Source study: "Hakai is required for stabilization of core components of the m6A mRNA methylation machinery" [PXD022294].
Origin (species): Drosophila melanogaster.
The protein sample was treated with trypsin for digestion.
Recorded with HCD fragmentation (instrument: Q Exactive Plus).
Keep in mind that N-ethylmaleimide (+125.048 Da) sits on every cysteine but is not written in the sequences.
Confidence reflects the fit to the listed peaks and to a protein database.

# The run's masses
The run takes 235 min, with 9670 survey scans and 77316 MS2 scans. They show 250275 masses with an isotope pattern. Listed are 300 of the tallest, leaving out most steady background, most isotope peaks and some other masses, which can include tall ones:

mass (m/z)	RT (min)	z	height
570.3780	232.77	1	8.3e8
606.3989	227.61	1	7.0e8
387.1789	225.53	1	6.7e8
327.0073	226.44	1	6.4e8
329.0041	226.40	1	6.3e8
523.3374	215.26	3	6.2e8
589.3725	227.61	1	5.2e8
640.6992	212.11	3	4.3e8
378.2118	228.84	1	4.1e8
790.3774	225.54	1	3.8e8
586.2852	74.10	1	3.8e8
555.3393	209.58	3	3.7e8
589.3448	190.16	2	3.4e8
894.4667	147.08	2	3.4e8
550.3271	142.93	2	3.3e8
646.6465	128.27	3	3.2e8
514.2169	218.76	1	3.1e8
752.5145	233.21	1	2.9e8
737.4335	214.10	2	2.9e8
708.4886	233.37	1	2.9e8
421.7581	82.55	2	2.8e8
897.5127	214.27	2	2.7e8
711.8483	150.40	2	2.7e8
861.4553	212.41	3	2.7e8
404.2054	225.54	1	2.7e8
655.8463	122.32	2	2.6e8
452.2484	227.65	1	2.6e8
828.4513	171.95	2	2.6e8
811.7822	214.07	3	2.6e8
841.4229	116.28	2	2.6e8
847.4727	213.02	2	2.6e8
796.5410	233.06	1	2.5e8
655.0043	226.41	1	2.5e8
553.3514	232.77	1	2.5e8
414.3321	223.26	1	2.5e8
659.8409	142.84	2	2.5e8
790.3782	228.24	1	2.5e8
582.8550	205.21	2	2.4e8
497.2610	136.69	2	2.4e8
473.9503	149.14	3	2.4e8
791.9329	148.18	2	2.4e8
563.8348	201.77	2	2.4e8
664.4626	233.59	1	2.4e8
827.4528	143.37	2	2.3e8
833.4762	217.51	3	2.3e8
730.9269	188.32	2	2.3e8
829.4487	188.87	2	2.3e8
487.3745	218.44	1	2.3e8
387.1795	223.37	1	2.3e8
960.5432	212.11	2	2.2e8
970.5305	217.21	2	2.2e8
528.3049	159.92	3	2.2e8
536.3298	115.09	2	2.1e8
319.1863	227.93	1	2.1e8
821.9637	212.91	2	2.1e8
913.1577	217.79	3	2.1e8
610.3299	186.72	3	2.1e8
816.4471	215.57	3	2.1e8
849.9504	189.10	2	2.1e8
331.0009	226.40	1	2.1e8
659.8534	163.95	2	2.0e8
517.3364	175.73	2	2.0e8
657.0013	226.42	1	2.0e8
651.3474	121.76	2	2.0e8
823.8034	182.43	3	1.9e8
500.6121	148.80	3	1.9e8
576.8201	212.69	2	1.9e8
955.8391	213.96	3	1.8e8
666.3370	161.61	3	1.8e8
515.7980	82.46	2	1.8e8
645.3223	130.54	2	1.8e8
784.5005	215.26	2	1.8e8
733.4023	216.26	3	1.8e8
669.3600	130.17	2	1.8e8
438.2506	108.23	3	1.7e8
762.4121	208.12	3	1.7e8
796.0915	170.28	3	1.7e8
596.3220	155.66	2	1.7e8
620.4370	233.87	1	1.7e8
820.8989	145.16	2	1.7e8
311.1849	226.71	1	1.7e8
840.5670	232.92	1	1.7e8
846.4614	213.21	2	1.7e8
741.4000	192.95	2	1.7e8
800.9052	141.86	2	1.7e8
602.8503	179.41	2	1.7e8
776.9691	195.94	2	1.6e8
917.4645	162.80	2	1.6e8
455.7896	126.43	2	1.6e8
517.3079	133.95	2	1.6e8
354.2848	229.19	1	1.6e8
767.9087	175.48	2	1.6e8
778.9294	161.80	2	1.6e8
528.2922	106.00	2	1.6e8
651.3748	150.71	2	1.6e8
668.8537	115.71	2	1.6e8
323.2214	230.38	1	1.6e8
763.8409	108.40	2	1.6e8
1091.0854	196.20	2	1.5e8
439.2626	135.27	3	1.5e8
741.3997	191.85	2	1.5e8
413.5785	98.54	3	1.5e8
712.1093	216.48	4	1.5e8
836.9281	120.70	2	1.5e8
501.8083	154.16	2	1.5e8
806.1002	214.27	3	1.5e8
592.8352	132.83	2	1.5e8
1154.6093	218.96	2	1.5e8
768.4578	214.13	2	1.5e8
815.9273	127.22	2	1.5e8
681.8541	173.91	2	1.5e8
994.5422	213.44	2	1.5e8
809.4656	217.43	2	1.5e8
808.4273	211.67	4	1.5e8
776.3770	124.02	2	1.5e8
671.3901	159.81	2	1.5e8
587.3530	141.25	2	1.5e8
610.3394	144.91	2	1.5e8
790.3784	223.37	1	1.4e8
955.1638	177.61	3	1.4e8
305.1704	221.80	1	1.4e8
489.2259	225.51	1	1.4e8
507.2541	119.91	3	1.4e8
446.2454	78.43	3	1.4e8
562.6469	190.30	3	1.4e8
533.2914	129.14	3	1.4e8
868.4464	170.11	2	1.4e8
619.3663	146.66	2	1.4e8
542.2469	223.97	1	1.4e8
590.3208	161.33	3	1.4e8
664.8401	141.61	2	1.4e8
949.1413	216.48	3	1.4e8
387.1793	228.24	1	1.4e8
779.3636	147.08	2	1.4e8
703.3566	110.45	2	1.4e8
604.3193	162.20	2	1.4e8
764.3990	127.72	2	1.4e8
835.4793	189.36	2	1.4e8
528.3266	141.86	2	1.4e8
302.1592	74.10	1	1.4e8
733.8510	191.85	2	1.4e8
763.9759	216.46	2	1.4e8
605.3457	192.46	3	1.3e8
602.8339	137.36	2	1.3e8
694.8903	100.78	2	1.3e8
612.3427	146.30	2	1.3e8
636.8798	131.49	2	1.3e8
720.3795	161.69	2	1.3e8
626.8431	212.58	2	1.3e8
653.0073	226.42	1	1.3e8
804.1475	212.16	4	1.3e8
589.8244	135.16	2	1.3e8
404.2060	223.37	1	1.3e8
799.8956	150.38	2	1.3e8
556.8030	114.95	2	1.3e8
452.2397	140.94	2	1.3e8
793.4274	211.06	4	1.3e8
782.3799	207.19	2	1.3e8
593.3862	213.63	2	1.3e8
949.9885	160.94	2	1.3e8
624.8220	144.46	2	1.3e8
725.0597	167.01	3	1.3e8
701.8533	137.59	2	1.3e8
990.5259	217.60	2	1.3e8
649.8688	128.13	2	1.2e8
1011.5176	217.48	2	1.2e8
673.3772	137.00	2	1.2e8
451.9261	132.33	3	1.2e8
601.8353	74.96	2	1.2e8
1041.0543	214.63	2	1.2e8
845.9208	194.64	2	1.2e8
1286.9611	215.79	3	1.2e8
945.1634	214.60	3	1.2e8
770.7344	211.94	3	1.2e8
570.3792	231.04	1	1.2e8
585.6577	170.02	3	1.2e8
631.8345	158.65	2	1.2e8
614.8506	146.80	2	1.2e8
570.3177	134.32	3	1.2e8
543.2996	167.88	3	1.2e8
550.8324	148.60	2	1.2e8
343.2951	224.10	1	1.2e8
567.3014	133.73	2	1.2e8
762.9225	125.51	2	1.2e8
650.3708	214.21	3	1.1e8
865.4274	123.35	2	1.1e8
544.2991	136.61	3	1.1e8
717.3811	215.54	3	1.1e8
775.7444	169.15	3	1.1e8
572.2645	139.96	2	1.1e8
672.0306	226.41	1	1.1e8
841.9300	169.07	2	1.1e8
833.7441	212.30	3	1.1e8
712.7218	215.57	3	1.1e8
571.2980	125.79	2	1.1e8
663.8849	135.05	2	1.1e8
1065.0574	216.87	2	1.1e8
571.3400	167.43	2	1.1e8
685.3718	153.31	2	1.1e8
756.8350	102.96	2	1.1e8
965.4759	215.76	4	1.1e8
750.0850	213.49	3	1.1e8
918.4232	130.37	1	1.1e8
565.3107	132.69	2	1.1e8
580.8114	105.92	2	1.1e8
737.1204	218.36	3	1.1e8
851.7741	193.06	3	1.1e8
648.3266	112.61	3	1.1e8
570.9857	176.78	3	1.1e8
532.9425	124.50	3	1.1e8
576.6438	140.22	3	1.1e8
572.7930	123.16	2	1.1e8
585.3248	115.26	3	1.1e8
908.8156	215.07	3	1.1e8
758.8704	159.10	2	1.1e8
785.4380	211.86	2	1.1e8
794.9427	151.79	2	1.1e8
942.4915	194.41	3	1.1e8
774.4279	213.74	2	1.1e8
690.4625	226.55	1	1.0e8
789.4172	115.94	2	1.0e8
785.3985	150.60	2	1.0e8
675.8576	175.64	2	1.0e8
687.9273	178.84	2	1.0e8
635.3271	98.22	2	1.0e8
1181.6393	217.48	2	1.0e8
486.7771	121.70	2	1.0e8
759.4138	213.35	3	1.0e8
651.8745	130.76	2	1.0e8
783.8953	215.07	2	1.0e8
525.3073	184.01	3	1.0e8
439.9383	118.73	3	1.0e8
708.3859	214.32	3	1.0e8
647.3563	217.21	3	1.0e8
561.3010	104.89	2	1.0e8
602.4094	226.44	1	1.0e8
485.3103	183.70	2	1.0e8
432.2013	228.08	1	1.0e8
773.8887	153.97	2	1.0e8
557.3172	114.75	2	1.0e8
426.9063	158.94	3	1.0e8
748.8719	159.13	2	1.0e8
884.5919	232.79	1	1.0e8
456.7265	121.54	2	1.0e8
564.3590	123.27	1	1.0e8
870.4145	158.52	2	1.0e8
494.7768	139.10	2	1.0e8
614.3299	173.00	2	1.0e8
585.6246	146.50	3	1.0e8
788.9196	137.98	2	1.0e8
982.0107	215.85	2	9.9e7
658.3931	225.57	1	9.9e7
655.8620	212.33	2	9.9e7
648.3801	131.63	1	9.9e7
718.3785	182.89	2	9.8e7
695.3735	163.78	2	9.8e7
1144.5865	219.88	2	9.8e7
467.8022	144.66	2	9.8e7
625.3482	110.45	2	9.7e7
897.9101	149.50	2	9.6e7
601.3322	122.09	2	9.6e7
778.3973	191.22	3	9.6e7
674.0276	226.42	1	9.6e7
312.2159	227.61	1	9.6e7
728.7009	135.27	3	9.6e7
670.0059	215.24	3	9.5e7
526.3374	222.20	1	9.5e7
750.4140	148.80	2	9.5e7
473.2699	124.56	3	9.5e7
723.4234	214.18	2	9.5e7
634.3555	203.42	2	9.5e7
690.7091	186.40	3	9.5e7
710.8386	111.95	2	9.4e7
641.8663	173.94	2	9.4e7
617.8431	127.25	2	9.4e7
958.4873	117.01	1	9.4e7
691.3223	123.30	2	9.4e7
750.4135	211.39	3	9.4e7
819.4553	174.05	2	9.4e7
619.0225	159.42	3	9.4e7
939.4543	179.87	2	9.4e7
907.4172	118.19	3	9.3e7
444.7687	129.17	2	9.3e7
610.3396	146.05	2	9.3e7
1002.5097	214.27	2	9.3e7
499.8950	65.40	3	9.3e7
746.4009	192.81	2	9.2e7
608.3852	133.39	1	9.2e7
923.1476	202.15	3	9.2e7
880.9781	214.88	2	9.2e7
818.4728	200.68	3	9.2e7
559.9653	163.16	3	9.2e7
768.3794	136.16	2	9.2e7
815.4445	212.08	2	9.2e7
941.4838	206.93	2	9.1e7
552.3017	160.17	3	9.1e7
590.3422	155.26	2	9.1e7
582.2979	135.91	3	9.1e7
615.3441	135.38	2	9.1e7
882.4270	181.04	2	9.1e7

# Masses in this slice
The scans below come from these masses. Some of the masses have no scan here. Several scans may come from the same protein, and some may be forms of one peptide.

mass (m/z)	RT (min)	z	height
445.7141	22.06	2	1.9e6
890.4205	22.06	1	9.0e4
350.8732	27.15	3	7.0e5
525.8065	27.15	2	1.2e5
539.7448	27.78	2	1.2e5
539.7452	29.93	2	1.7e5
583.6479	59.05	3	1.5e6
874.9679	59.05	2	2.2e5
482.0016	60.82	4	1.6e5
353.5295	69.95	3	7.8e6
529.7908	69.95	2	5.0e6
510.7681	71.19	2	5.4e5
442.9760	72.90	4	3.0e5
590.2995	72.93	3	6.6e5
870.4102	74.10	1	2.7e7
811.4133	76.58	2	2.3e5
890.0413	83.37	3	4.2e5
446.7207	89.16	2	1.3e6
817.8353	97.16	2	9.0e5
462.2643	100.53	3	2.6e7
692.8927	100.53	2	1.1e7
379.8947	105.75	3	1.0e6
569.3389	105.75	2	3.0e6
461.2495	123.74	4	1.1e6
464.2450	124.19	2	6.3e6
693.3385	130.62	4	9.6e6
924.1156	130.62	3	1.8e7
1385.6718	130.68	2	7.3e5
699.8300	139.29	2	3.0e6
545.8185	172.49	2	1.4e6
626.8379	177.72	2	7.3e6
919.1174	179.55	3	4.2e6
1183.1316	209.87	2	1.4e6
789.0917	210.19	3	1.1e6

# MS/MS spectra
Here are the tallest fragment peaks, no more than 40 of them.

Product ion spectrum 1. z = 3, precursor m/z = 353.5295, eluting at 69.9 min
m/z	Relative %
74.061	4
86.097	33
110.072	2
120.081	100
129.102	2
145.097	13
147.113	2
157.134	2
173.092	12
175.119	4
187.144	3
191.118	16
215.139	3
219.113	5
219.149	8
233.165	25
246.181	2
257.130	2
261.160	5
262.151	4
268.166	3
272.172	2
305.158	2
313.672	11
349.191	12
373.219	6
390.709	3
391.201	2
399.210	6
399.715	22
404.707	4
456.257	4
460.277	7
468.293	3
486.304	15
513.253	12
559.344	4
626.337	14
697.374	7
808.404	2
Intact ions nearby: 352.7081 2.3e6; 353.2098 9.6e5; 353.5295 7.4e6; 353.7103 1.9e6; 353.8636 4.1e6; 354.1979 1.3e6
What it could be: {"FLTALNHSR": 0.99}
Source protein: 2-oxoglutarate dehydrogenase, mitochondrial (Ogdh1, Q8IQQ0)
Fragment matches: 74.061: immonium T | 86.097: immonium L/I | 110.072: immonium H | 120.081: immonium F | 145.097: int. TA-CO | 173.092: int. TA | 175.119: y(1) | 187.144: int. LT-CO | 215.139: int. LT | 233.165: a(2) | 257.130: y(4)++ | 261.160: b(2) | 262.151: y(2) | 305.158: y(5)-NH3++ | 313.672: y(5)++ | 349.191: y(6)++ | 390.709: b(7)-NH3++ | 391.201: y(7)-NH3++ | 399.210: y(3) | 399.715: y(7)++ | 456.257: y(8)++ | 513.253: y(4) | 626.337: y(5) | 697.374: y(6)

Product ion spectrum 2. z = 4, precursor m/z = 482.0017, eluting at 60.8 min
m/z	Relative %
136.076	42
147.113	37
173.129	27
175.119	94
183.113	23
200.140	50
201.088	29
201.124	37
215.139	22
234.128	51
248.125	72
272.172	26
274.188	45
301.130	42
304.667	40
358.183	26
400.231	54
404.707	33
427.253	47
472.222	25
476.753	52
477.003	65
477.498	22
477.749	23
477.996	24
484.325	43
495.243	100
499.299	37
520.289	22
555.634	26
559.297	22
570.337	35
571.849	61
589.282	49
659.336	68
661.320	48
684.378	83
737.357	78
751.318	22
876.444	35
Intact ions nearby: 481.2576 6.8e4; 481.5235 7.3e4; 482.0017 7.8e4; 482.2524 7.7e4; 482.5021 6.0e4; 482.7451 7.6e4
What it could be: {"RSNHLAELQSKEEEVR": 0.99}
Source protein: Septin-2 (Septin2, P54359)
Fragment matches: 175.119: y(1) | 248.125: b(4)++ | 274.188: y(2) | 304.667: b(5)++ | 358.183: b(3) | 404.707: b(7)++ | 427.253: int. LAEL | 477.498: precursor-H2O++++ | 477.749: precursor-NH3++++ | 477.996: precursor-NH3++++ 13C | 495.243: b(4) | 559.297: y(9)++ | 659.336: y(11)++ | 661.320: y(5) | 876.444: y(7)

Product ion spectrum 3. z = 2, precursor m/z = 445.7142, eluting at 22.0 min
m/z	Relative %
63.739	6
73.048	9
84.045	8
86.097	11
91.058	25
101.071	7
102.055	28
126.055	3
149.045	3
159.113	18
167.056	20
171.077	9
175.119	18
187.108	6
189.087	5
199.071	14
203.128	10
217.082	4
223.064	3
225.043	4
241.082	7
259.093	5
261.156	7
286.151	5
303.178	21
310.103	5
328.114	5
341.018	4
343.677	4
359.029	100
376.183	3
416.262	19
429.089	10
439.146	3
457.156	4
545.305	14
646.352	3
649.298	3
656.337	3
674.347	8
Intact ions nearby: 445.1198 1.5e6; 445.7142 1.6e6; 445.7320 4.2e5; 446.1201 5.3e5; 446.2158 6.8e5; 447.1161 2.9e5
What it could be: {"ESEELQR": 0.90}
Fragment matches: 84.045: immonium E-H2O | 86.097: immonium L/I | 101.071: immonium Q | 102.055: a(1) | 175.119: y(1) | 189.087: a(2) | 199.071: b(2)-H2O | 217.082: b(2) | 286.151: y(2)-NH3 | 303.178: y(2) | 328.114: b(3)-H2O | 416.262: y(3) | 457.156: b(4)-H2O | 545.305: y(4) | 656.337: y(5)-H2O | 674.347: y(5)

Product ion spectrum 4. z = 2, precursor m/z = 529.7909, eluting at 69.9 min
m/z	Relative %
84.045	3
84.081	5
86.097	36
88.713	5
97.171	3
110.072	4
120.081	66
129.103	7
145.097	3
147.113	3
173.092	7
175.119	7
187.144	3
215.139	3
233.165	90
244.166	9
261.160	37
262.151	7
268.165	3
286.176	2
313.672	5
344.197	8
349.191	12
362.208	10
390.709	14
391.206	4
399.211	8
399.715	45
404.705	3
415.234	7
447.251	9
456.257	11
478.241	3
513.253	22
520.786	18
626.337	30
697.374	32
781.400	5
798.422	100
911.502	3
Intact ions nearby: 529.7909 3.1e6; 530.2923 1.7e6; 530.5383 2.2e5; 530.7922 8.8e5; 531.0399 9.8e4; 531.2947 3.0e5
Same neutral mass as scan 1, at another charge and at about the same time. The peaks in common include that scan's y(3), y(4), y(5), y(5)++, y(6), y(6)++, y(7)++ and y(8)++.
What it could be: {"FLTALNHSR": 0.99}
Source protein: 2-oxoglutarate dehydrogenase, mitochondrial (Ogdh1, Q8IQQ0)
Fragment matches: 86.097: immonium L/I | 110.072: immonium H | 120.081: immonium F | 145.097: int. TA-CO | 173.092: int. TA | 175.119: y(1) | 187.144: int. LT-CO | 215.139: int. LT | 233.165: a(2) | 261.160: b(2) | 262.151: y(2) | 268.165: int. LTA-H2O | 286.176: int. LTA | 313.672: y(5)++ | 344.197: b(3)-H2O | 349.191: y(6)++ | 362.208: b(3) | 390.709: b(7)-NH3++ | 391.206: y(7)-NH3++ | 399.211: y(3) | 399.715: y(7)++ | 415.234: b(4)-H2O | 447.251: y(8)-H2O++ | 456.257: y(8)++ | 513.253: y(4) | 520.786: precursor-H2O++ | 626.337: y(5) | 697.374: y(6) | 781.400: y(7)-NH3 | 798.422: y(7) | 911.502: y(8)

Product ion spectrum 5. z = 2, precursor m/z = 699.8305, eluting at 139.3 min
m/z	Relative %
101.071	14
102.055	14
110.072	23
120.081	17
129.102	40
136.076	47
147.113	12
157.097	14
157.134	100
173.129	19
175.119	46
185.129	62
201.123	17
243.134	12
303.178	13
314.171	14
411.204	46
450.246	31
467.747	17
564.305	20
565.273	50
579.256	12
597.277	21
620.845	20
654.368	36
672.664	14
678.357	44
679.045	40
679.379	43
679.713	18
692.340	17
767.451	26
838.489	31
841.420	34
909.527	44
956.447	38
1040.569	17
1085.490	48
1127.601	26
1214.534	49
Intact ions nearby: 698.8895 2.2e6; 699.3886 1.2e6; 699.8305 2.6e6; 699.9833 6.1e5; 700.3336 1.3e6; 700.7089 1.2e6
What it could be: {"ALEEDYLDFQR": 0.99}
Source protein: Septin-2 (Septin2, P54359)
Fragment matches: 101.071: immonium Q | 102.055: immonium E | 120.081: immonium F | 136.076: immonium Y | 157.134: a(2) | 175.119: y(1) | 185.129: b(2) | 243.134: int. LE | 303.178: y(2) | 314.171: b(3) | 450.246: y(3) | 565.273: y(4) | 678.357: y(5) | 841.420: y(6) | 956.447: y(7) | 1085.490: y(8) | 1214.534: y(9)

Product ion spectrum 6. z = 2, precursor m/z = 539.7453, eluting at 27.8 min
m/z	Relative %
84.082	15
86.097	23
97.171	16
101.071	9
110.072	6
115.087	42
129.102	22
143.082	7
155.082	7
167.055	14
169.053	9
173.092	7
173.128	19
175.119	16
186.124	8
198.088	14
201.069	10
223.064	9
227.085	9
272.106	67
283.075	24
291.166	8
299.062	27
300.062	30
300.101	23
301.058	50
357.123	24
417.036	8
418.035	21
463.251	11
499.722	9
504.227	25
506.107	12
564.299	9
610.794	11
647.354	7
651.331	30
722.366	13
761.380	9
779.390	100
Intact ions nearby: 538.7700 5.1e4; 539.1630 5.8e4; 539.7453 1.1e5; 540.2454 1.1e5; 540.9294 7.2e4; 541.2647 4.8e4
What it could be: {"ACGASTATGSK": 0.99}
Source protein: 2-oxoglutarate dehydrogenase, mitochondrial (Ogdh1, Q8IQQ0)
Fragment matches: 84.082: immonium K-NH3 | 129.102: y(1)-H2O | 155.082: int. TA-H2O | 173.092: int. TA | 272.106: a(2) | 291.166: y(3) | 300.101: b(2) | 357.123: b(3) | 463.251: y(5) | 504.227: y(10)++ | 564.299: y(6) | 651.331: y(7) | 722.366: y(8) | 761.380: y(9)-H2O | 779.390: y(9)

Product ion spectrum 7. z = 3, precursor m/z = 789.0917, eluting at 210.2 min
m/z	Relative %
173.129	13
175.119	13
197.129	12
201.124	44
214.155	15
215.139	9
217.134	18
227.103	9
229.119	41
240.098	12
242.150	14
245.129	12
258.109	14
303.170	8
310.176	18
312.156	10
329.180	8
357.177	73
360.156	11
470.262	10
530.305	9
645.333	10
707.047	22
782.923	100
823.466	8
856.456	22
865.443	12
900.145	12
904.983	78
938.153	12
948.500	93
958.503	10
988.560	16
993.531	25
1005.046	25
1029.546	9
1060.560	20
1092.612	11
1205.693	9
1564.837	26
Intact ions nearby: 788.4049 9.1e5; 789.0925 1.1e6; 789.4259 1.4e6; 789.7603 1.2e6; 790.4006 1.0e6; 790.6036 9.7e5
What it could be: {"VEQISPFPFDLVKEQANLYK": 0.90}
Source protein: 2-oxoglutarate dehydrogenase, mitochondrial (Ogdh1, Q8IQQ0)
Fragment matches: 201.124: a(2) | 214.155: int. QI-CO | 217.134: int. PF-CO | 229.119: b(2) | 240.098: int. EQ-H2O | 242.150: int. QI | 245.129: int. PF | 258.109: int. EQ | 310.176: y(2) | 329.180: a(3) | 357.177: b(3) | 360.156: int. PFD | 470.262: b(4) | 782.923: y(13)++ | 856.456: y(14)++ | 865.443: y(7) | 904.983: y(15)++ | 948.500: y(16)++ | 993.531: y(8) | 1005.046: y(17)++ | 1060.560: y(18)-NH3++ | 1092.612: y(9) | 1205.693: y(10) | 1564.837: y(13)

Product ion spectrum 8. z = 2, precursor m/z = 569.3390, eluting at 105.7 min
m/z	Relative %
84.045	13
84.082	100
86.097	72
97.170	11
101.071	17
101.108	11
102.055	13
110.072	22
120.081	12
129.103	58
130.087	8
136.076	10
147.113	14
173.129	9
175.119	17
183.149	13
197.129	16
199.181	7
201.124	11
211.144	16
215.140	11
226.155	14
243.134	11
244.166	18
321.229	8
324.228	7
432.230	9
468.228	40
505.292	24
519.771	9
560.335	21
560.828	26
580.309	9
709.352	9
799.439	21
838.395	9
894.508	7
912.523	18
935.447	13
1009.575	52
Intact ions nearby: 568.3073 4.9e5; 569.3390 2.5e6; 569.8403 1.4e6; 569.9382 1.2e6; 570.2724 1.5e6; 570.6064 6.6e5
What it could be: {"KPLILCTPK": 0.99}
Source protein: 2-oxoglutarate dehydrogenase, mitochondrial (Ogdh1, Q8IQQ0)
Fragment matches: 84.082: immonium K-NH3 | 86.097: immonium L/I | 101.108: a(1) | 129.103: y(1)-H2O | 130.087: y(1)-NH3 | 147.113: y(1) | 183.149: int. PL-CO | 211.144: int. PL | 226.155: b(2) | 244.166: y(2) | 321.229: b(3)-H2O | 324.228: int. PLI | 505.292: y(8)++ | 560.335: precursor-H2O++ | 560.828: precursor-NH3++ | 799.439: y(6) | 894.508: b(7) | 912.523: y(7) | 1009.575: y(8)

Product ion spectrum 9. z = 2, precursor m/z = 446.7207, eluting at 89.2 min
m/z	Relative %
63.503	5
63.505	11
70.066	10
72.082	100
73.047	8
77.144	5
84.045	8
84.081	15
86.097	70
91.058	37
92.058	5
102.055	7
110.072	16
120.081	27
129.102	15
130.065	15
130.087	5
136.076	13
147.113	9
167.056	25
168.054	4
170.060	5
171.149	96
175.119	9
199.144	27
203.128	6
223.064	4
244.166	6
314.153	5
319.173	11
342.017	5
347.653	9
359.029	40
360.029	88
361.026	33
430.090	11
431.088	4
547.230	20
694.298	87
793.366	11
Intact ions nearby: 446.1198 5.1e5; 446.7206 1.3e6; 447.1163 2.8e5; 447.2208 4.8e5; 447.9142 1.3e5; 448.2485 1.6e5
What it could be: {"VVFCSGR": 0.99}
Source protein: 2-oxoglutarate dehydrogenase, mitochondrial (Ogdh1, Q8IQQ0)
Fragment matches: 72.082: immonium V | 120.081: immonium F | 171.149: a(2) | 175.119: y(1) | 199.144: b(2) | 319.173: y(3) | 347.653: y(5)++ | 547.230: y(4) | 694.298: y(5) | 793.366: y(6)

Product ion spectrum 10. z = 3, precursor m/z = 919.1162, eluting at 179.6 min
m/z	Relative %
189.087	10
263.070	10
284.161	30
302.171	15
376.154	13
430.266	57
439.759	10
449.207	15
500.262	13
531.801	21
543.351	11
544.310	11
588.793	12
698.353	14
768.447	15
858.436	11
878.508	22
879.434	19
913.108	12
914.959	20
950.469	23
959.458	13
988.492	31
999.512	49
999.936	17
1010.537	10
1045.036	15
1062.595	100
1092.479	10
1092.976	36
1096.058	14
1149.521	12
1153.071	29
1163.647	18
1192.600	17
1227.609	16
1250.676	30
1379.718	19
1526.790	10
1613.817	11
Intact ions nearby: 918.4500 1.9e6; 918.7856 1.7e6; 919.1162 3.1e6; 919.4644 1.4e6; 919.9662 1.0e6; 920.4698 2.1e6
What it could be: {"STLM(+15.99)DTLFNTSFESTPSPHTLPSVK selected as M+2": 0.99}
Source protein: Septin-2 (Septin2, P54359)
Fragment matches: 189.087: b(2) | 263.070: int. M(+15.99)D | 284.161: b(3)-H2O | 302.171: b(3) | 376.154: int. LM(+15.99)D | 430.266: y(4) | 439.759: y(8)++ | 449.207: b(4) | 531.801: y(10)++ | 543.351: y(5) | 878.508: y(8) | 914.959: y(17)++ | 988.492: y(18)++ | 1045.036: y(19)++ | 1062.595: y(10) | 1153.071: y(21)++ | 1163.647: y(11) | 1250.676: y(12) | 1379.718: y(13) | 1526.790: y(14) | 1613.817: y(15)

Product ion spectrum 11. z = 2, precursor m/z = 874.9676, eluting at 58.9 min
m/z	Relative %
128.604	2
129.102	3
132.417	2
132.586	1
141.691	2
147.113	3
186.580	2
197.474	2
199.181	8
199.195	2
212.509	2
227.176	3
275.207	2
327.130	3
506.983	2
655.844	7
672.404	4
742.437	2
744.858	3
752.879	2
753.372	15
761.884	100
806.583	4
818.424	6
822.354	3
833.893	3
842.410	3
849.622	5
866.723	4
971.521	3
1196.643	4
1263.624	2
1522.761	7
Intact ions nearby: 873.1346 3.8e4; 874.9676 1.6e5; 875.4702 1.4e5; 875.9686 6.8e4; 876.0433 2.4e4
What it could be: {"IIPDNGPAGQNPSNVKK": 0.99}
Source protein: 2-oxoglutarate dehydrogenase, mitochondrial (Ogdh1, Q8IQQ0)
Fragment matches: 129.102: y(1)-H2O | 147.113: y(1) | 199.181: a(2) | 227.176: b(2) | 275.207: y(2) | 327.130: int. PDN | 655.844: y(13)++ | 672.404: y(6) | 752.879: y(15)-H2O++ | 753.372: y(15)-NH3++ | 761.884: y(15)++ | 818.424: y(16)++ | 971.521: y(9) | 1196.643: y(12) | 1522.761: y(15)

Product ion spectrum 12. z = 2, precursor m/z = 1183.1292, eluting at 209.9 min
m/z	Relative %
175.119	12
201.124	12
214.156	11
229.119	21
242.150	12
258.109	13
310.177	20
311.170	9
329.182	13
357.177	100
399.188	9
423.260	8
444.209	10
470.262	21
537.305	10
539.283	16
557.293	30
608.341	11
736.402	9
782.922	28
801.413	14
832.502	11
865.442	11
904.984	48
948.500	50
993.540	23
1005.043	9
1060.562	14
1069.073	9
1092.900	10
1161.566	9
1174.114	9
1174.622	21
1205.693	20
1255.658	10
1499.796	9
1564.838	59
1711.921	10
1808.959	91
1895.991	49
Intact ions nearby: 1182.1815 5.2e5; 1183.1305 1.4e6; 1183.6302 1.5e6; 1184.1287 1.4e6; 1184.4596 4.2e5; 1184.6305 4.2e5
The same neutral mass as scan 7, at another charge and at about the same time. Recurring here: scan 7's y(7), y(8), y(10), y(13), y(13)++, y(15)++, y(16)++ and y(17)++.
What it could be: {"VEQISPFPFDLVKEQANLYK": 0.99}
Source protein: 2-oxoglutarate dehydrogenase, mitochondrial (Ogdh1, Q8IQQ0)
Fragment matches: 201.124: a(2) | 214.156: int. QI-CO | 229.119: b(2) | 242.150: int. QI | 258.109: int. EQ | 310.177: y(2) | 329.182: a(3) | 357.177: b(3) | 423.260: y(3) | 470.262: b(4) | 537.305: y(4) | 539.283: b(5)-H2O | 557.293: b(5) | 608.341: y(5) | 736.402: y(6) | 782.922: y(13)++ | 801.413: b(7) | 865.442: y(7) | 904.984: y(15)++ | 948.500: y(16)++ | 993.540: y(8) | 1005.043: y(17)++ | 1060.562: y(18)-NH3++ | 1069.073: y(18)++ | 1174.114: precursor-H2O++ | 1174.622: precursor-NH3++ | 1205.693: y(10) | 1564.838: y(13) | 1711.921: y(14) | 1808.959: y(15) | 1895.991: y(16)

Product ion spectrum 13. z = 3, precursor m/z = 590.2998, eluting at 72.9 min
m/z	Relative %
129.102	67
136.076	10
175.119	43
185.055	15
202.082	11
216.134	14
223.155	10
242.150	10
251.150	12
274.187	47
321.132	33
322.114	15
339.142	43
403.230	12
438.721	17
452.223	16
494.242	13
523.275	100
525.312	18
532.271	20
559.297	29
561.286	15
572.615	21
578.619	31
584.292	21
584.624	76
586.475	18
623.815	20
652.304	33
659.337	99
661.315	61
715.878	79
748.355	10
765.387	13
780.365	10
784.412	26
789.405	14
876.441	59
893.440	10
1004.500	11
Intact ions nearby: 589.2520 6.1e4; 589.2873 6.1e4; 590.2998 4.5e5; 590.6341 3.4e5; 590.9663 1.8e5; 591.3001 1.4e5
Against scan 2, the neutral mass is about 156.10 Da lighter. Recurring here: scan 2's y(1), y(2), y(5), y(7), y(9)++ and y(11)++. Moved by the same mass: scan 2's b(3) to 202.082 (b(2) here), b(4) to 339.142 (b(3) here).
What it could be: {"SNHLAELQSKEEEVR": 0.99}
Source protein: Septin-2 (Septin2, P54359)
Fragment matches: 175.119: y(1) | 185.055: b(2)-NH3 | 202.082: b(2) | 216.134: int. SK | 223.155: int. HL-CO | 242.150: int. LQ | 251.150: int. HL | 274.187: y(2) | 321.132: b(3)-H2O | 322.114: b(3)-NH3 | 339.142: b(3) | 403.230: y(3) | 438.721: y(7)++ | 452.223: b(4) | 494.242: y(8)-NH3++ | 523.275: y(13)+++ | 532.271: y(4) | 559.297: y(9)++ | 561.286: y(14)+++ | 584.292: precursor-H2O+++ | 584.624: precursor-NH3+++ | 623.815: y(10)++ | 652.304: b(6) | 659.337: y(11)++ | 661.315: y(5) | 715.878: y(12)++ | 748.355: b(13)++ | 765.387: b(7) | 784.412: y(13)++ | 789.405: y(6) | 876.441: y(7) | 893.440: b(8) | 1004.500: y(8)

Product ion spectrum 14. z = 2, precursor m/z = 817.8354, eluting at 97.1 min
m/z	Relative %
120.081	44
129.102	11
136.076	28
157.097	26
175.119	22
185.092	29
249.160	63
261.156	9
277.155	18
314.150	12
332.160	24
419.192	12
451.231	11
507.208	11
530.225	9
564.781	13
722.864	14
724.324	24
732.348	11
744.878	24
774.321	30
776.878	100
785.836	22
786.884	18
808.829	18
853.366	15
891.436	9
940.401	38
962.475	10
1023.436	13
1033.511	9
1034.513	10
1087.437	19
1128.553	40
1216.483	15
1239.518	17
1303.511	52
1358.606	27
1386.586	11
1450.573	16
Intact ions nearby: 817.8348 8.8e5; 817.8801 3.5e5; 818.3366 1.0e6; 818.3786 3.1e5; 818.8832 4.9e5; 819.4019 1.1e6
What it could be: {"SPFSEM(+15.99)SEGSEFQ(+0.98)R": 0.98}
Source protein: 2-oxoglutarate dehydrogenase, mitochondrial (Ogdh1, Q8IQQ0)
Fragment matches: 120.081: immonium F | 157.097: a(2) | 175.119: y(1) | 185.092: b(2) | 314.150: b(3)-H2O | 332.160: b(3) | 419.192: b(4) | 451.231: y(3) | 530.225: b(5)-H2O | 724.324: y(6) | 774.321: y(13)++ | 785.836: precursor-CH4SO++ | 808.829: precursor-H2O++ | 853.366: y(7) | 940.401: y(8) | 1023.436: y(9)-CH4SO | 1087.437: y(9) | 1216.483: y(10) | 1239.518: y(11)-CH4SO | 1303.511: y(11) | 1386.586: y(12)-CH4SO | 1450.573: y(12)

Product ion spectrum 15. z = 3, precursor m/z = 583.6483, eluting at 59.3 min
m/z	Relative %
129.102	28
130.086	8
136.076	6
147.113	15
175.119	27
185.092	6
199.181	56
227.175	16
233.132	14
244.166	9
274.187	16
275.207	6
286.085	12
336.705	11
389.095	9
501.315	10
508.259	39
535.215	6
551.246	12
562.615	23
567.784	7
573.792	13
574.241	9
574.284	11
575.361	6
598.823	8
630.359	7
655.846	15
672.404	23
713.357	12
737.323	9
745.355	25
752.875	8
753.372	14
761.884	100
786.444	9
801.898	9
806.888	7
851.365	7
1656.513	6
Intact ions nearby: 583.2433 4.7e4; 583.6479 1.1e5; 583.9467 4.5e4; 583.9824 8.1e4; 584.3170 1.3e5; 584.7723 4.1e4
Same neutral mass as scan 11, at another charge and at about the same time. Recurring here: that scan's b(2), y(1), y(2), y(6), y(13)++ and y(15)++.
What it could be: {"IIPDNGPAGQNPSNVKK": 0.99}
Source protein: 2-oxoglutarate dehydrogenase, mitochondrial (Ogdh1, Q8IQQ0)
Fragment matches: 129.102: y(1)-H2O | 130.086: y(1)-NH3 | 147.113: y(1) | 185.092: int. PS | 199.181: a(2) | 227.175: b(2) | 275.207: y(2) | 336.705: y(6)++ | 508.259: y(15)+++ | 598.823: y(12)++ | 655.846: y(13)++ | 672.404: y(6) | 713.357: y(14)++ | 752.875: y(15)-H2O++ | 753.372: y(15)-NH3++ | 761.884: y(15)++ | 786.444: y(7)

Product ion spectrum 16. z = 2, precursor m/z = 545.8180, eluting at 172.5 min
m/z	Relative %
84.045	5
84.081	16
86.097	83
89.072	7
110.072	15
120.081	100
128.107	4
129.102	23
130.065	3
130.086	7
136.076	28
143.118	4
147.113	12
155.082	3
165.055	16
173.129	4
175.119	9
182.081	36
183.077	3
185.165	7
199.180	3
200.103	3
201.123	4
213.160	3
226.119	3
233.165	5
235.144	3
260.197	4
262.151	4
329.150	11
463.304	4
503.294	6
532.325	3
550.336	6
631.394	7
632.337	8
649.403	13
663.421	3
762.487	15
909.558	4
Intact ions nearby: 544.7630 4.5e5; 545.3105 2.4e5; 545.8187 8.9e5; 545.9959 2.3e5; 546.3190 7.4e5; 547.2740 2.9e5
What it could be: {"VILHSVLFY": 0.99}
Source protein: RNA polymerase II subunit A C-terminal domain phosphatase SSU72 (Ssu72, Q9VWE4)
Fragment matches: 86.097: immonium L/I | 110.072: immonium H | 120.081: immonium F | 136.076: immonium Y | 182.081: y(1) | 185.165: a(2) | 213.160: b(2) | 329.150: y(2) | 463.304: b(4) | 532.325: b(5)-H2O | 550.336: b(5) | 631.394: b(6)-H2O | 649.403: b(6) | 762.487: b(7) | 909.558: b(8)

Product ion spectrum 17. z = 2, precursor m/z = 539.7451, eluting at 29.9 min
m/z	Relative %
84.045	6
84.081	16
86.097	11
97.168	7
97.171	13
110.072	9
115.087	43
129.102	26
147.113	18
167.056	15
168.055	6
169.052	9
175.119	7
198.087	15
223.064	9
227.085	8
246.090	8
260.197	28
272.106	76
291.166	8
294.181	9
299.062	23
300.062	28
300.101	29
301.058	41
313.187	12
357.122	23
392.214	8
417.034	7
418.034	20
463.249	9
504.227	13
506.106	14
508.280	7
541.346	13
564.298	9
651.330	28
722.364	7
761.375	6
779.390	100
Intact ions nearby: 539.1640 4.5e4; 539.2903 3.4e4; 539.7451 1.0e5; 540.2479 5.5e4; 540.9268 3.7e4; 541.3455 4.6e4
Same precursor as scan 6, but 2 min later. Recurring here: scan 6's b(3), y(3), y(5), y(6), y(7), y(8), y(9) and y(10)++.
What it could be: {"ACGASTATGSK": 0.99}
Source protein: 2-oxoglutarate dehydrogenase, mitochondrial (Ogdh1, Q8IQQ0)
Fragment matches: 84.081: immonium K-NH3 | 129.102: y(1)-H2O | 147.113: y(1) | 272.106: a(2) | 291.166: y(3) | 300.101: b(2) | 357.122: b(3) | 392.214: y(4) | 463.249: y(5) | 504.227: y(10)++ | 564.298: y(6) | 651.330: y(7) | 722.364: y(8) | 761.375: y(9)-H2O | 779.390: y(9)

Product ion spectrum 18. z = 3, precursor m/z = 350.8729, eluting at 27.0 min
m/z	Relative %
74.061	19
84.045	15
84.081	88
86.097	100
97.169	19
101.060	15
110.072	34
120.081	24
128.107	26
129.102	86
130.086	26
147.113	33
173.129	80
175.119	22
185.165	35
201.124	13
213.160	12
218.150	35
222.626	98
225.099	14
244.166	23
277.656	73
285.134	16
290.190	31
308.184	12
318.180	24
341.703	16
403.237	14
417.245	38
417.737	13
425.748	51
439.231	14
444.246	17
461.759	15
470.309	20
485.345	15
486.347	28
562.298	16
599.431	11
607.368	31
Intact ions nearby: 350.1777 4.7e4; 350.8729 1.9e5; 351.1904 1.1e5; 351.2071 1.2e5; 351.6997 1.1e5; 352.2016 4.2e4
What it could be: {"SLLRHPEAK": 0.99}
Source protein: 2-oxoglutarate dehydrogenase, mitochondrial (Ogdh1, Q8IQQ0)
Fragment matches: 74.061: y(1)++ | 84.045: immonium E-H2O | 84.081: immonium K-NH3 | 86.097: immonium L/I | 110.072: immonium H | 129.102: y(1)-H2O | 130.086: y(1)-NH3 | 147.113: y(1) | 173.129: a(2) | 201.124: b(2) | 218.150: y(2) | 222.626: y(4)++ | 425.748: y(7)++ | 444.246: y(4) | 470.309: b(4) | 607.368: b(5)

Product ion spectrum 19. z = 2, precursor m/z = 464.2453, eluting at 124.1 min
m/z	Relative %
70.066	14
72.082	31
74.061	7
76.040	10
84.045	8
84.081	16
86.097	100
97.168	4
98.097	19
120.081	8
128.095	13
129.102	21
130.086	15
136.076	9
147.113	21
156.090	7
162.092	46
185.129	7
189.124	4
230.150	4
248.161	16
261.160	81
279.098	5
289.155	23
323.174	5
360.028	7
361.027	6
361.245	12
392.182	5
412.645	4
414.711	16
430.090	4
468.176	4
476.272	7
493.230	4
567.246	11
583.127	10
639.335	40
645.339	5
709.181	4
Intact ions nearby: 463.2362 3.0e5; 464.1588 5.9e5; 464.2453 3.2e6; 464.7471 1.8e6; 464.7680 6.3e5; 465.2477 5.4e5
What it could be: {"(+26.02)-VYYDLTK": 0.75}
Source protein: 2-oxoglutarate dehydrogenase, mitochondrial (Ogdh1, Q8IQQ0), if the peptide is right
Fragment matches: 72.082: immonium V | 74.061: immonium T | 84.081: immonium K-NH3 | 86.097: immonium L/I | 98.097: a(1) | 129.102: y(1)-H2O | 130.086: y(1)-NH3 | 136.076: immonium Y | 147.113: y(1) | 230.150: y(2)-H2O | 248.161: y(2) | 261.160: a(2) | 279.098: int. YD | 289.155: b(2) | 361.245: y(3) | 392.182: int. YDL | 476.272: y(4) | 493.230: int. YDLT | 567.246: b(4) | 639.335: y(5)

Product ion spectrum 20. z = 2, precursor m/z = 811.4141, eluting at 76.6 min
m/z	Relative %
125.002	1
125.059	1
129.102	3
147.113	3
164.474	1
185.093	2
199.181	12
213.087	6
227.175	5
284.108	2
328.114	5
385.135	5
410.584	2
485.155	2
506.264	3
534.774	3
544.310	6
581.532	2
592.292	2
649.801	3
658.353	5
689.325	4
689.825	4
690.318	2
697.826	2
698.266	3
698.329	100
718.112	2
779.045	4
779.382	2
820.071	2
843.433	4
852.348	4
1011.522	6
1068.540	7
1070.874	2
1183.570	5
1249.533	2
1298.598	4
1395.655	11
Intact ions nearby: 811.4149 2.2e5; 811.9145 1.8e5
Compared with scan 11, this peptide measures about 127.11 Da lighter. Recurring here: scan 11's b(2) and y(1). Shifted by that mass, divided by the ion's charge: scan 11's y(13)++ to 592.292 (y(12)++ here), y(15) to 1395.655 (y(14) here), y(15)++ to 698.329 (y(14)++ here).
What it could be: {"IIPDN(+0.98)GPAGQNPSNVK": 0.99}
Source protein: 2-oxoglutarate dehydrogenase, mitochondrial (Ogdh1, Q8IQQ0)
Fragment matches: 129.102: y(1)-H2O | 147.113: y(1) | 185.093: int. PS | 199.181: a(2) | 213.087: int. PD | 227.175: b(2) | 328.114: int. PDN(+0.98) | 385.135: int. PDN(+0.98)G | 506.264: y(10)++ | 534.774: y(11)++ | 544.310: y(5) | 592.292: y(12)++ | 649.801: y(13)++ | 658.353: y(6) | 689.325: y(14)-H2O++ | 689.825: y(14)-H2O++ 13C | 698.329: y(14)++ | 843.433: y(8) | 1011.522: y(10) | 1068.540: y(11) | 1183.570: y(12) | 1298.598: y(13) | 1395.655: y(14)

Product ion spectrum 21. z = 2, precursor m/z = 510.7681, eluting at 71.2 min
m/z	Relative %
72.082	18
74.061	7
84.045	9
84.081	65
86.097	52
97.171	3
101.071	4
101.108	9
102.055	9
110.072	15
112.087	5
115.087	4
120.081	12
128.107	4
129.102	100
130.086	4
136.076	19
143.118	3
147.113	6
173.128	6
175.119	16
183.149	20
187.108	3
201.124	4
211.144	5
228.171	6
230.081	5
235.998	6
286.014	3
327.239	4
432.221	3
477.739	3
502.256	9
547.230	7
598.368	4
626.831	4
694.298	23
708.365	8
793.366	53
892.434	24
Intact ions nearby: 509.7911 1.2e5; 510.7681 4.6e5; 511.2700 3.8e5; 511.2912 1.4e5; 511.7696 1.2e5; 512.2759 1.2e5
Relative to scan 9, the neutral mass is about 128.09 Da heavier. The peaks in common include that scan's y(1), y(4), y(5) and y(6). Shifted by that mass: scan 9's b(2) to 327.239 (b(3) here).
What it could be: {"KVVFCSGR": 0.99}
Source protein: 2-oxoglutarate dehydrogenase, mitochondrial (Ogdh1, Q8IQQ0)
Fragment matches: 72.082: immonium V | 84.081: immonium K-NH3 | 101.108: a(1) | 112.087: immonium R-NH3 | 120.081: immonium F | 175.119: y(1) | 211.144: b(2)-NH3 | 228.171: b(2) | 327.239: b(3) | 502.256: precursor-NH3++ | 547.230: y(4) | 694.298: y(5) | 793.366: y(6) | 892.434: y(7)

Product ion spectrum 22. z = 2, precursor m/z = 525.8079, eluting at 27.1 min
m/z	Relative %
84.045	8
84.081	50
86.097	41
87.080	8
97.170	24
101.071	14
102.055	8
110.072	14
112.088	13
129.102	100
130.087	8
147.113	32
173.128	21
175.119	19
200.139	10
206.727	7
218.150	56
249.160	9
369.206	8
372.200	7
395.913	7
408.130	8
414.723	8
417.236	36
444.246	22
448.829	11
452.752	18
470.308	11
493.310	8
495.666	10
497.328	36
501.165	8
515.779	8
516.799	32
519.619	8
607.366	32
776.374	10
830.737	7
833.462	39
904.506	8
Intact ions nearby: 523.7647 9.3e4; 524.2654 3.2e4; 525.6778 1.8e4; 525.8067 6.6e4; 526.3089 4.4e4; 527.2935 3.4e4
Same neutral mass as scan 18, in a different charge state and at about the same time. Recurring here: scan 18's b(4), b(5), y(1), y(2) and y(4).
What it could be: {"SLLRHPEAK": 0.95}
Source protein: 2-oxoglutarate dehydrogenase, mitochondrial (Ogdh1, Q8IQQ0)
Fragment matches: 84.045: immonium E-H2O | 84.081: immonium K-NH3 | 86.097: immonium L/I | 102.055: immonium E | 110.072: immonium H | 112.088: immonium R-NH3 | 129.102: y(1)-H2O | 130.087: y(1)-NH3 | 147.113: y(1) | 173.128: a(2) | 200.139: y(2)-H2O | 218.150: y(2) | 369.206: y(6)++ | 417.236: b(7)++ | 444.246: y(4) | 452.752: b(8)++ | 470.308: b(4) | 516.799: precursor-H2O++ | 607.366: b(5) | 833.462: b(7) | 904.506: b(8)

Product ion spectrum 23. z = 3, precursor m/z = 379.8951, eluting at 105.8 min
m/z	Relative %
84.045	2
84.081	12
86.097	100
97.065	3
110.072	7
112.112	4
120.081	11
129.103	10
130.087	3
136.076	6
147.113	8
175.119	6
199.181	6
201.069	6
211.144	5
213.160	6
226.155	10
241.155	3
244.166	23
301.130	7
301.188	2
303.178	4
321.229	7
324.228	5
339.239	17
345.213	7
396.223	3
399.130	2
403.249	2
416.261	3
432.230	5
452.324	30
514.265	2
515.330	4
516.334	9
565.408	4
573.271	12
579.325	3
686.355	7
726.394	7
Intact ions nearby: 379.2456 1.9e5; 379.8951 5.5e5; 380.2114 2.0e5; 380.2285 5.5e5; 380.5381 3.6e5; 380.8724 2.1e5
The same neutral mass as scan 8, in a different charge state and at about the same time. The peaks in common include scan 8's b(2), y(1) and y(2).
What it could be: {"KPLILCTPK": 0.99}
Source protein: 2-oxoglutarate dehydrogenase, mitochondrial (Ogdh1, Q8IQQ0)
Fragment matches: 84.081: immonium K-NH3 | 86.097: immonium L/I | 129.103: y(1)-H2O | 130.087: y(1)-NH3 | 147.113: y(1) | 211.144: int. PL | 226.155: b(2) | 244.166: y(2) | 321.229: b(3)-H2O | 324.228: int. PLI | 339.239: b(3) | 345.213: y(3) | 452.324: b(4) | 565.408: b(5) | 573.271: y(4) | 686.355: y(5)

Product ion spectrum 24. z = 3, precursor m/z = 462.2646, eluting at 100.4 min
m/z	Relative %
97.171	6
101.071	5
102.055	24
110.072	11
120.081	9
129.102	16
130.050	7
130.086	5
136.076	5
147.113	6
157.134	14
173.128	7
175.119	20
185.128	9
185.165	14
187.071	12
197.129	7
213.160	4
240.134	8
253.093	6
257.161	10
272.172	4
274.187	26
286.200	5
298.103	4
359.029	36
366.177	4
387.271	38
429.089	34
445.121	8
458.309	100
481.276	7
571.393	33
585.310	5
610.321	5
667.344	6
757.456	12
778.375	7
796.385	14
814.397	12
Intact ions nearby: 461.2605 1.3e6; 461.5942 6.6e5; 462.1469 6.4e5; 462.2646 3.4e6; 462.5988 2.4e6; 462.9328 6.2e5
What it could be: {"EKQLEGEIAIVR": 0.99}
Source protein: 2-oxoglutarate dehydrogenase, mitochondrial (Ogdh1, Q8IQQ0)
Fragment matches: 101.071: immonium Q | 102.055: a(1) | 157.134: int. IA-CO | 175.119: y(1) | 185.128: int. IA | 185.165: int. IV-CO | 187.071: int. EG | 213.160: int. IV | 240.134: b(2)-H2O | 257.161: y(2)-NH3 | 274.187: y(2) | 286.200: y(5)++ | 387.271: y(3) | 458.309: y(4) | 481.276: b(4)-H2O | 571.393: y(5) | 610.321: b(5)-H2O | 667.344: b(6)-H2O | 757.456: y(7) | 796.385: b(7)-H2O | 814.397: b(7)

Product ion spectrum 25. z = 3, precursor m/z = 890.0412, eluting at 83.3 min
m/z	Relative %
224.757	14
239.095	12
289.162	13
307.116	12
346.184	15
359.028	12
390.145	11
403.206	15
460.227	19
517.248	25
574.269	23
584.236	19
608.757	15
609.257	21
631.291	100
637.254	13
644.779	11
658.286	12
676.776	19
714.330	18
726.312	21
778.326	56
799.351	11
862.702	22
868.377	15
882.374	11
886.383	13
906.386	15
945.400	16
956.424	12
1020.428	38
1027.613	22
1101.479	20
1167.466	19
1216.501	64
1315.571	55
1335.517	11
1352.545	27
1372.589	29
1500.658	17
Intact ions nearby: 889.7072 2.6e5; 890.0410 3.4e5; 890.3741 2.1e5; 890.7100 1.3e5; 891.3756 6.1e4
What it could be: unidentified

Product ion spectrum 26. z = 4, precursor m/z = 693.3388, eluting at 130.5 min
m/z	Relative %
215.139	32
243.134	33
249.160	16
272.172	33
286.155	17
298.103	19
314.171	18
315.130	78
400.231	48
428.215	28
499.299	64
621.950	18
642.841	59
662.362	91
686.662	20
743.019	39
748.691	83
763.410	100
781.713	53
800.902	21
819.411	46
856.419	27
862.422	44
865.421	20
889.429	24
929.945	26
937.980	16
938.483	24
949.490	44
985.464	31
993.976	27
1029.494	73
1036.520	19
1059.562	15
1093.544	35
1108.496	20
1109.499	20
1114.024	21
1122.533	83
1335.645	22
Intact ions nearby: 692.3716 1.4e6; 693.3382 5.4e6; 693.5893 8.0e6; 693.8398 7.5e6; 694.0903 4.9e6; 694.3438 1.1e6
What it could be: {"NAELVWAQEEHKNQGSWTYVQPR": 0.99}
Source protein: 2-oxoglutarate dehydrogenase, mitochondrial (Ogdh1, Q8IQQ0)
Fragment matches: 215.139: int. EL-CO | 243.134: int. EL | 272.172: y(2) | 286.155: int. VW | 298.103: b(3)-NH3 | 314.171: int. AEL | 315.130: b(3) | 400.231: y(3) | 428.215: b(4) | 499.299: y(4) | 662.362: y(5) | 686.662: y(17)+++ | 748.691: y(18)+++ | 763.410: y(6) | 781.713: y(19)+++ | 800.902: y(13)++ | 819.411: y(20)+++ | 856.419: y(14)-H2O++ | 862.422: y(21)+++ | 865.421: y(14)++ | 929.945: y(15)++ | 949.490: y(7) | 985.464: y(16)-NH3++ | 993.976: y(16)++ | 1029.494: y(17)++ | 1036.520: y(8) | 1093.544: y(9) | 1114.024: y(18)-NH3++ | 1122.533: y(18)++ | 1335.645: y(11)

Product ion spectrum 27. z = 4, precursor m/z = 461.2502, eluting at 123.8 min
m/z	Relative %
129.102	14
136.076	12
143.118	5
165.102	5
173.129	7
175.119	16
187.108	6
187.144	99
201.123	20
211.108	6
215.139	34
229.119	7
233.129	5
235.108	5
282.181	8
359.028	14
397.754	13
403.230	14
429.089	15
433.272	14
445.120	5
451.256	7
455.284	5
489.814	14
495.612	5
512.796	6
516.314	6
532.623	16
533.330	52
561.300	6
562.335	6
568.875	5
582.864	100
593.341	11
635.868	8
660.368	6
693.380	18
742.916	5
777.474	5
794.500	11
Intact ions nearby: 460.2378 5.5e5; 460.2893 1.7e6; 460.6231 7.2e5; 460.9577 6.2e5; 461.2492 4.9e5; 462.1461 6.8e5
What it could be: {"(+42.01)-SVEVDFVDKKEVHLR": 0.99}
Source protein: Septin-2 (Septin2, P54359)
Fragment matches: 175.119: y(1) | 201.123: a(2) | 211.108: b(2)-H2O | 229.119: b(2) | 455.284: y(7)++ | 495.612: y(12)+++ | 512.796: y(8)++ | 562.335: y(9)++ | 635.868: y(10)++ | 693.380: y(11)++ | 742.916: y(12)++

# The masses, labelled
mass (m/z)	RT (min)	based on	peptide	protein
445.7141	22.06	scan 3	ESEELQR	-
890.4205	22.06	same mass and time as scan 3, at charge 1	ESEELQR	-
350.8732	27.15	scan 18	SLLRHPEAK	Ogdh1
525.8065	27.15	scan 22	SLLRHPEAK	Ogdh1
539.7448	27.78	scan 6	ACGASTATGSK	Ogdh1
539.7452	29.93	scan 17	ACGASTATGSK	Ogdh1
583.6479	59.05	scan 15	IIPDNGPAGQNPSNVKK	Ogdh1
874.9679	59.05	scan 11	IIPDNGPAGQNPSNVKK	Ogdh1
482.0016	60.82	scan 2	RSNHLAELQSKEEEVR	Septin2
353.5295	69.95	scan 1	FLTALNHSR	Ogdh1
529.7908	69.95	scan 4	FLTALNHSR	Ogdh1
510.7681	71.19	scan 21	KVVFCSGR	Ogdh1
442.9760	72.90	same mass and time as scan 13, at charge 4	SNHLAELQSKEEEVR	Septin2
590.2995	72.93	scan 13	SNHLAELQSKEEEVR	Septin2
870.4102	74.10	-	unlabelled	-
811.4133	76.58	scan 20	IIPDN(+0.98)GPAGQNPSNVK	Ogdh1
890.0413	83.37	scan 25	unlabelled	-
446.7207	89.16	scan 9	VVFCSGR	Ogdh1
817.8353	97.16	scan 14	SPFSEM(+15.99)SEGSEFQ(+0.98)R	Ogdh1
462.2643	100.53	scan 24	EKQLEGEIAIVR	Ogdh1
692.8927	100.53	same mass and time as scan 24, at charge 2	EKQLEGEIAIVR	Ogdh1
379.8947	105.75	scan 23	KPLILCTPK	Ogdh1
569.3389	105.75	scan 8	KPLILCTPK	Ogdh1
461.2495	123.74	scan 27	(+42.01)-SVEVDFVDKKEVHLR	Septin2
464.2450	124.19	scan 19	(+26.02)-VYYDLTK (uncertain)	Ogdh1, if the peptide is right
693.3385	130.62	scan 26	NAELVWAQEEHKNQGSWTYVQPR	Ogdh1
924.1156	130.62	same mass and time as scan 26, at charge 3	NAELVWAQEEHKNQGSWTYVQPR	Ogdh1
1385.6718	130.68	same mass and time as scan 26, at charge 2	NAELVWAQEEHKNQGSWTYVQPR	Ogdh1
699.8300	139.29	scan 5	ALEEDYLDFQR	Septin2
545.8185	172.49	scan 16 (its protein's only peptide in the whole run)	VILHSVLFY	Ssu72 (rests on one peptide)
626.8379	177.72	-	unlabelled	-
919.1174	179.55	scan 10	STLM(+15.99)DTLFNTSFESTPSPHTLPSVK selected as M+2	Septin2
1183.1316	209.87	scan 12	VEQISPFPFDLVKEQANLYK	Ogdh1
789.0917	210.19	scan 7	VEQISPFPFDLVKEQANLYK	Ogdh1

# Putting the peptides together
- Scans 1, 4, 6, 7, 8, 9, 11, 12, 14, 15, 17, 18, 20, 21, 22, 23, 24 and 26: 12 peptides of 2-oxoglutarate dehydrogenase, mitochondrial (Ogdh1, Q8IQQ0). These scans cover residues 853-908, 919-982 and 990-1000 of its 1017 residues. Scan 19 may belong here too.
- Scans 2, 5, 10, 13 and 27: 5 peptides of Septin-2 (Septin2, P54359). These scans cover residues 2-16, 57-81, 329-344 and 389-399 of its 419 residues.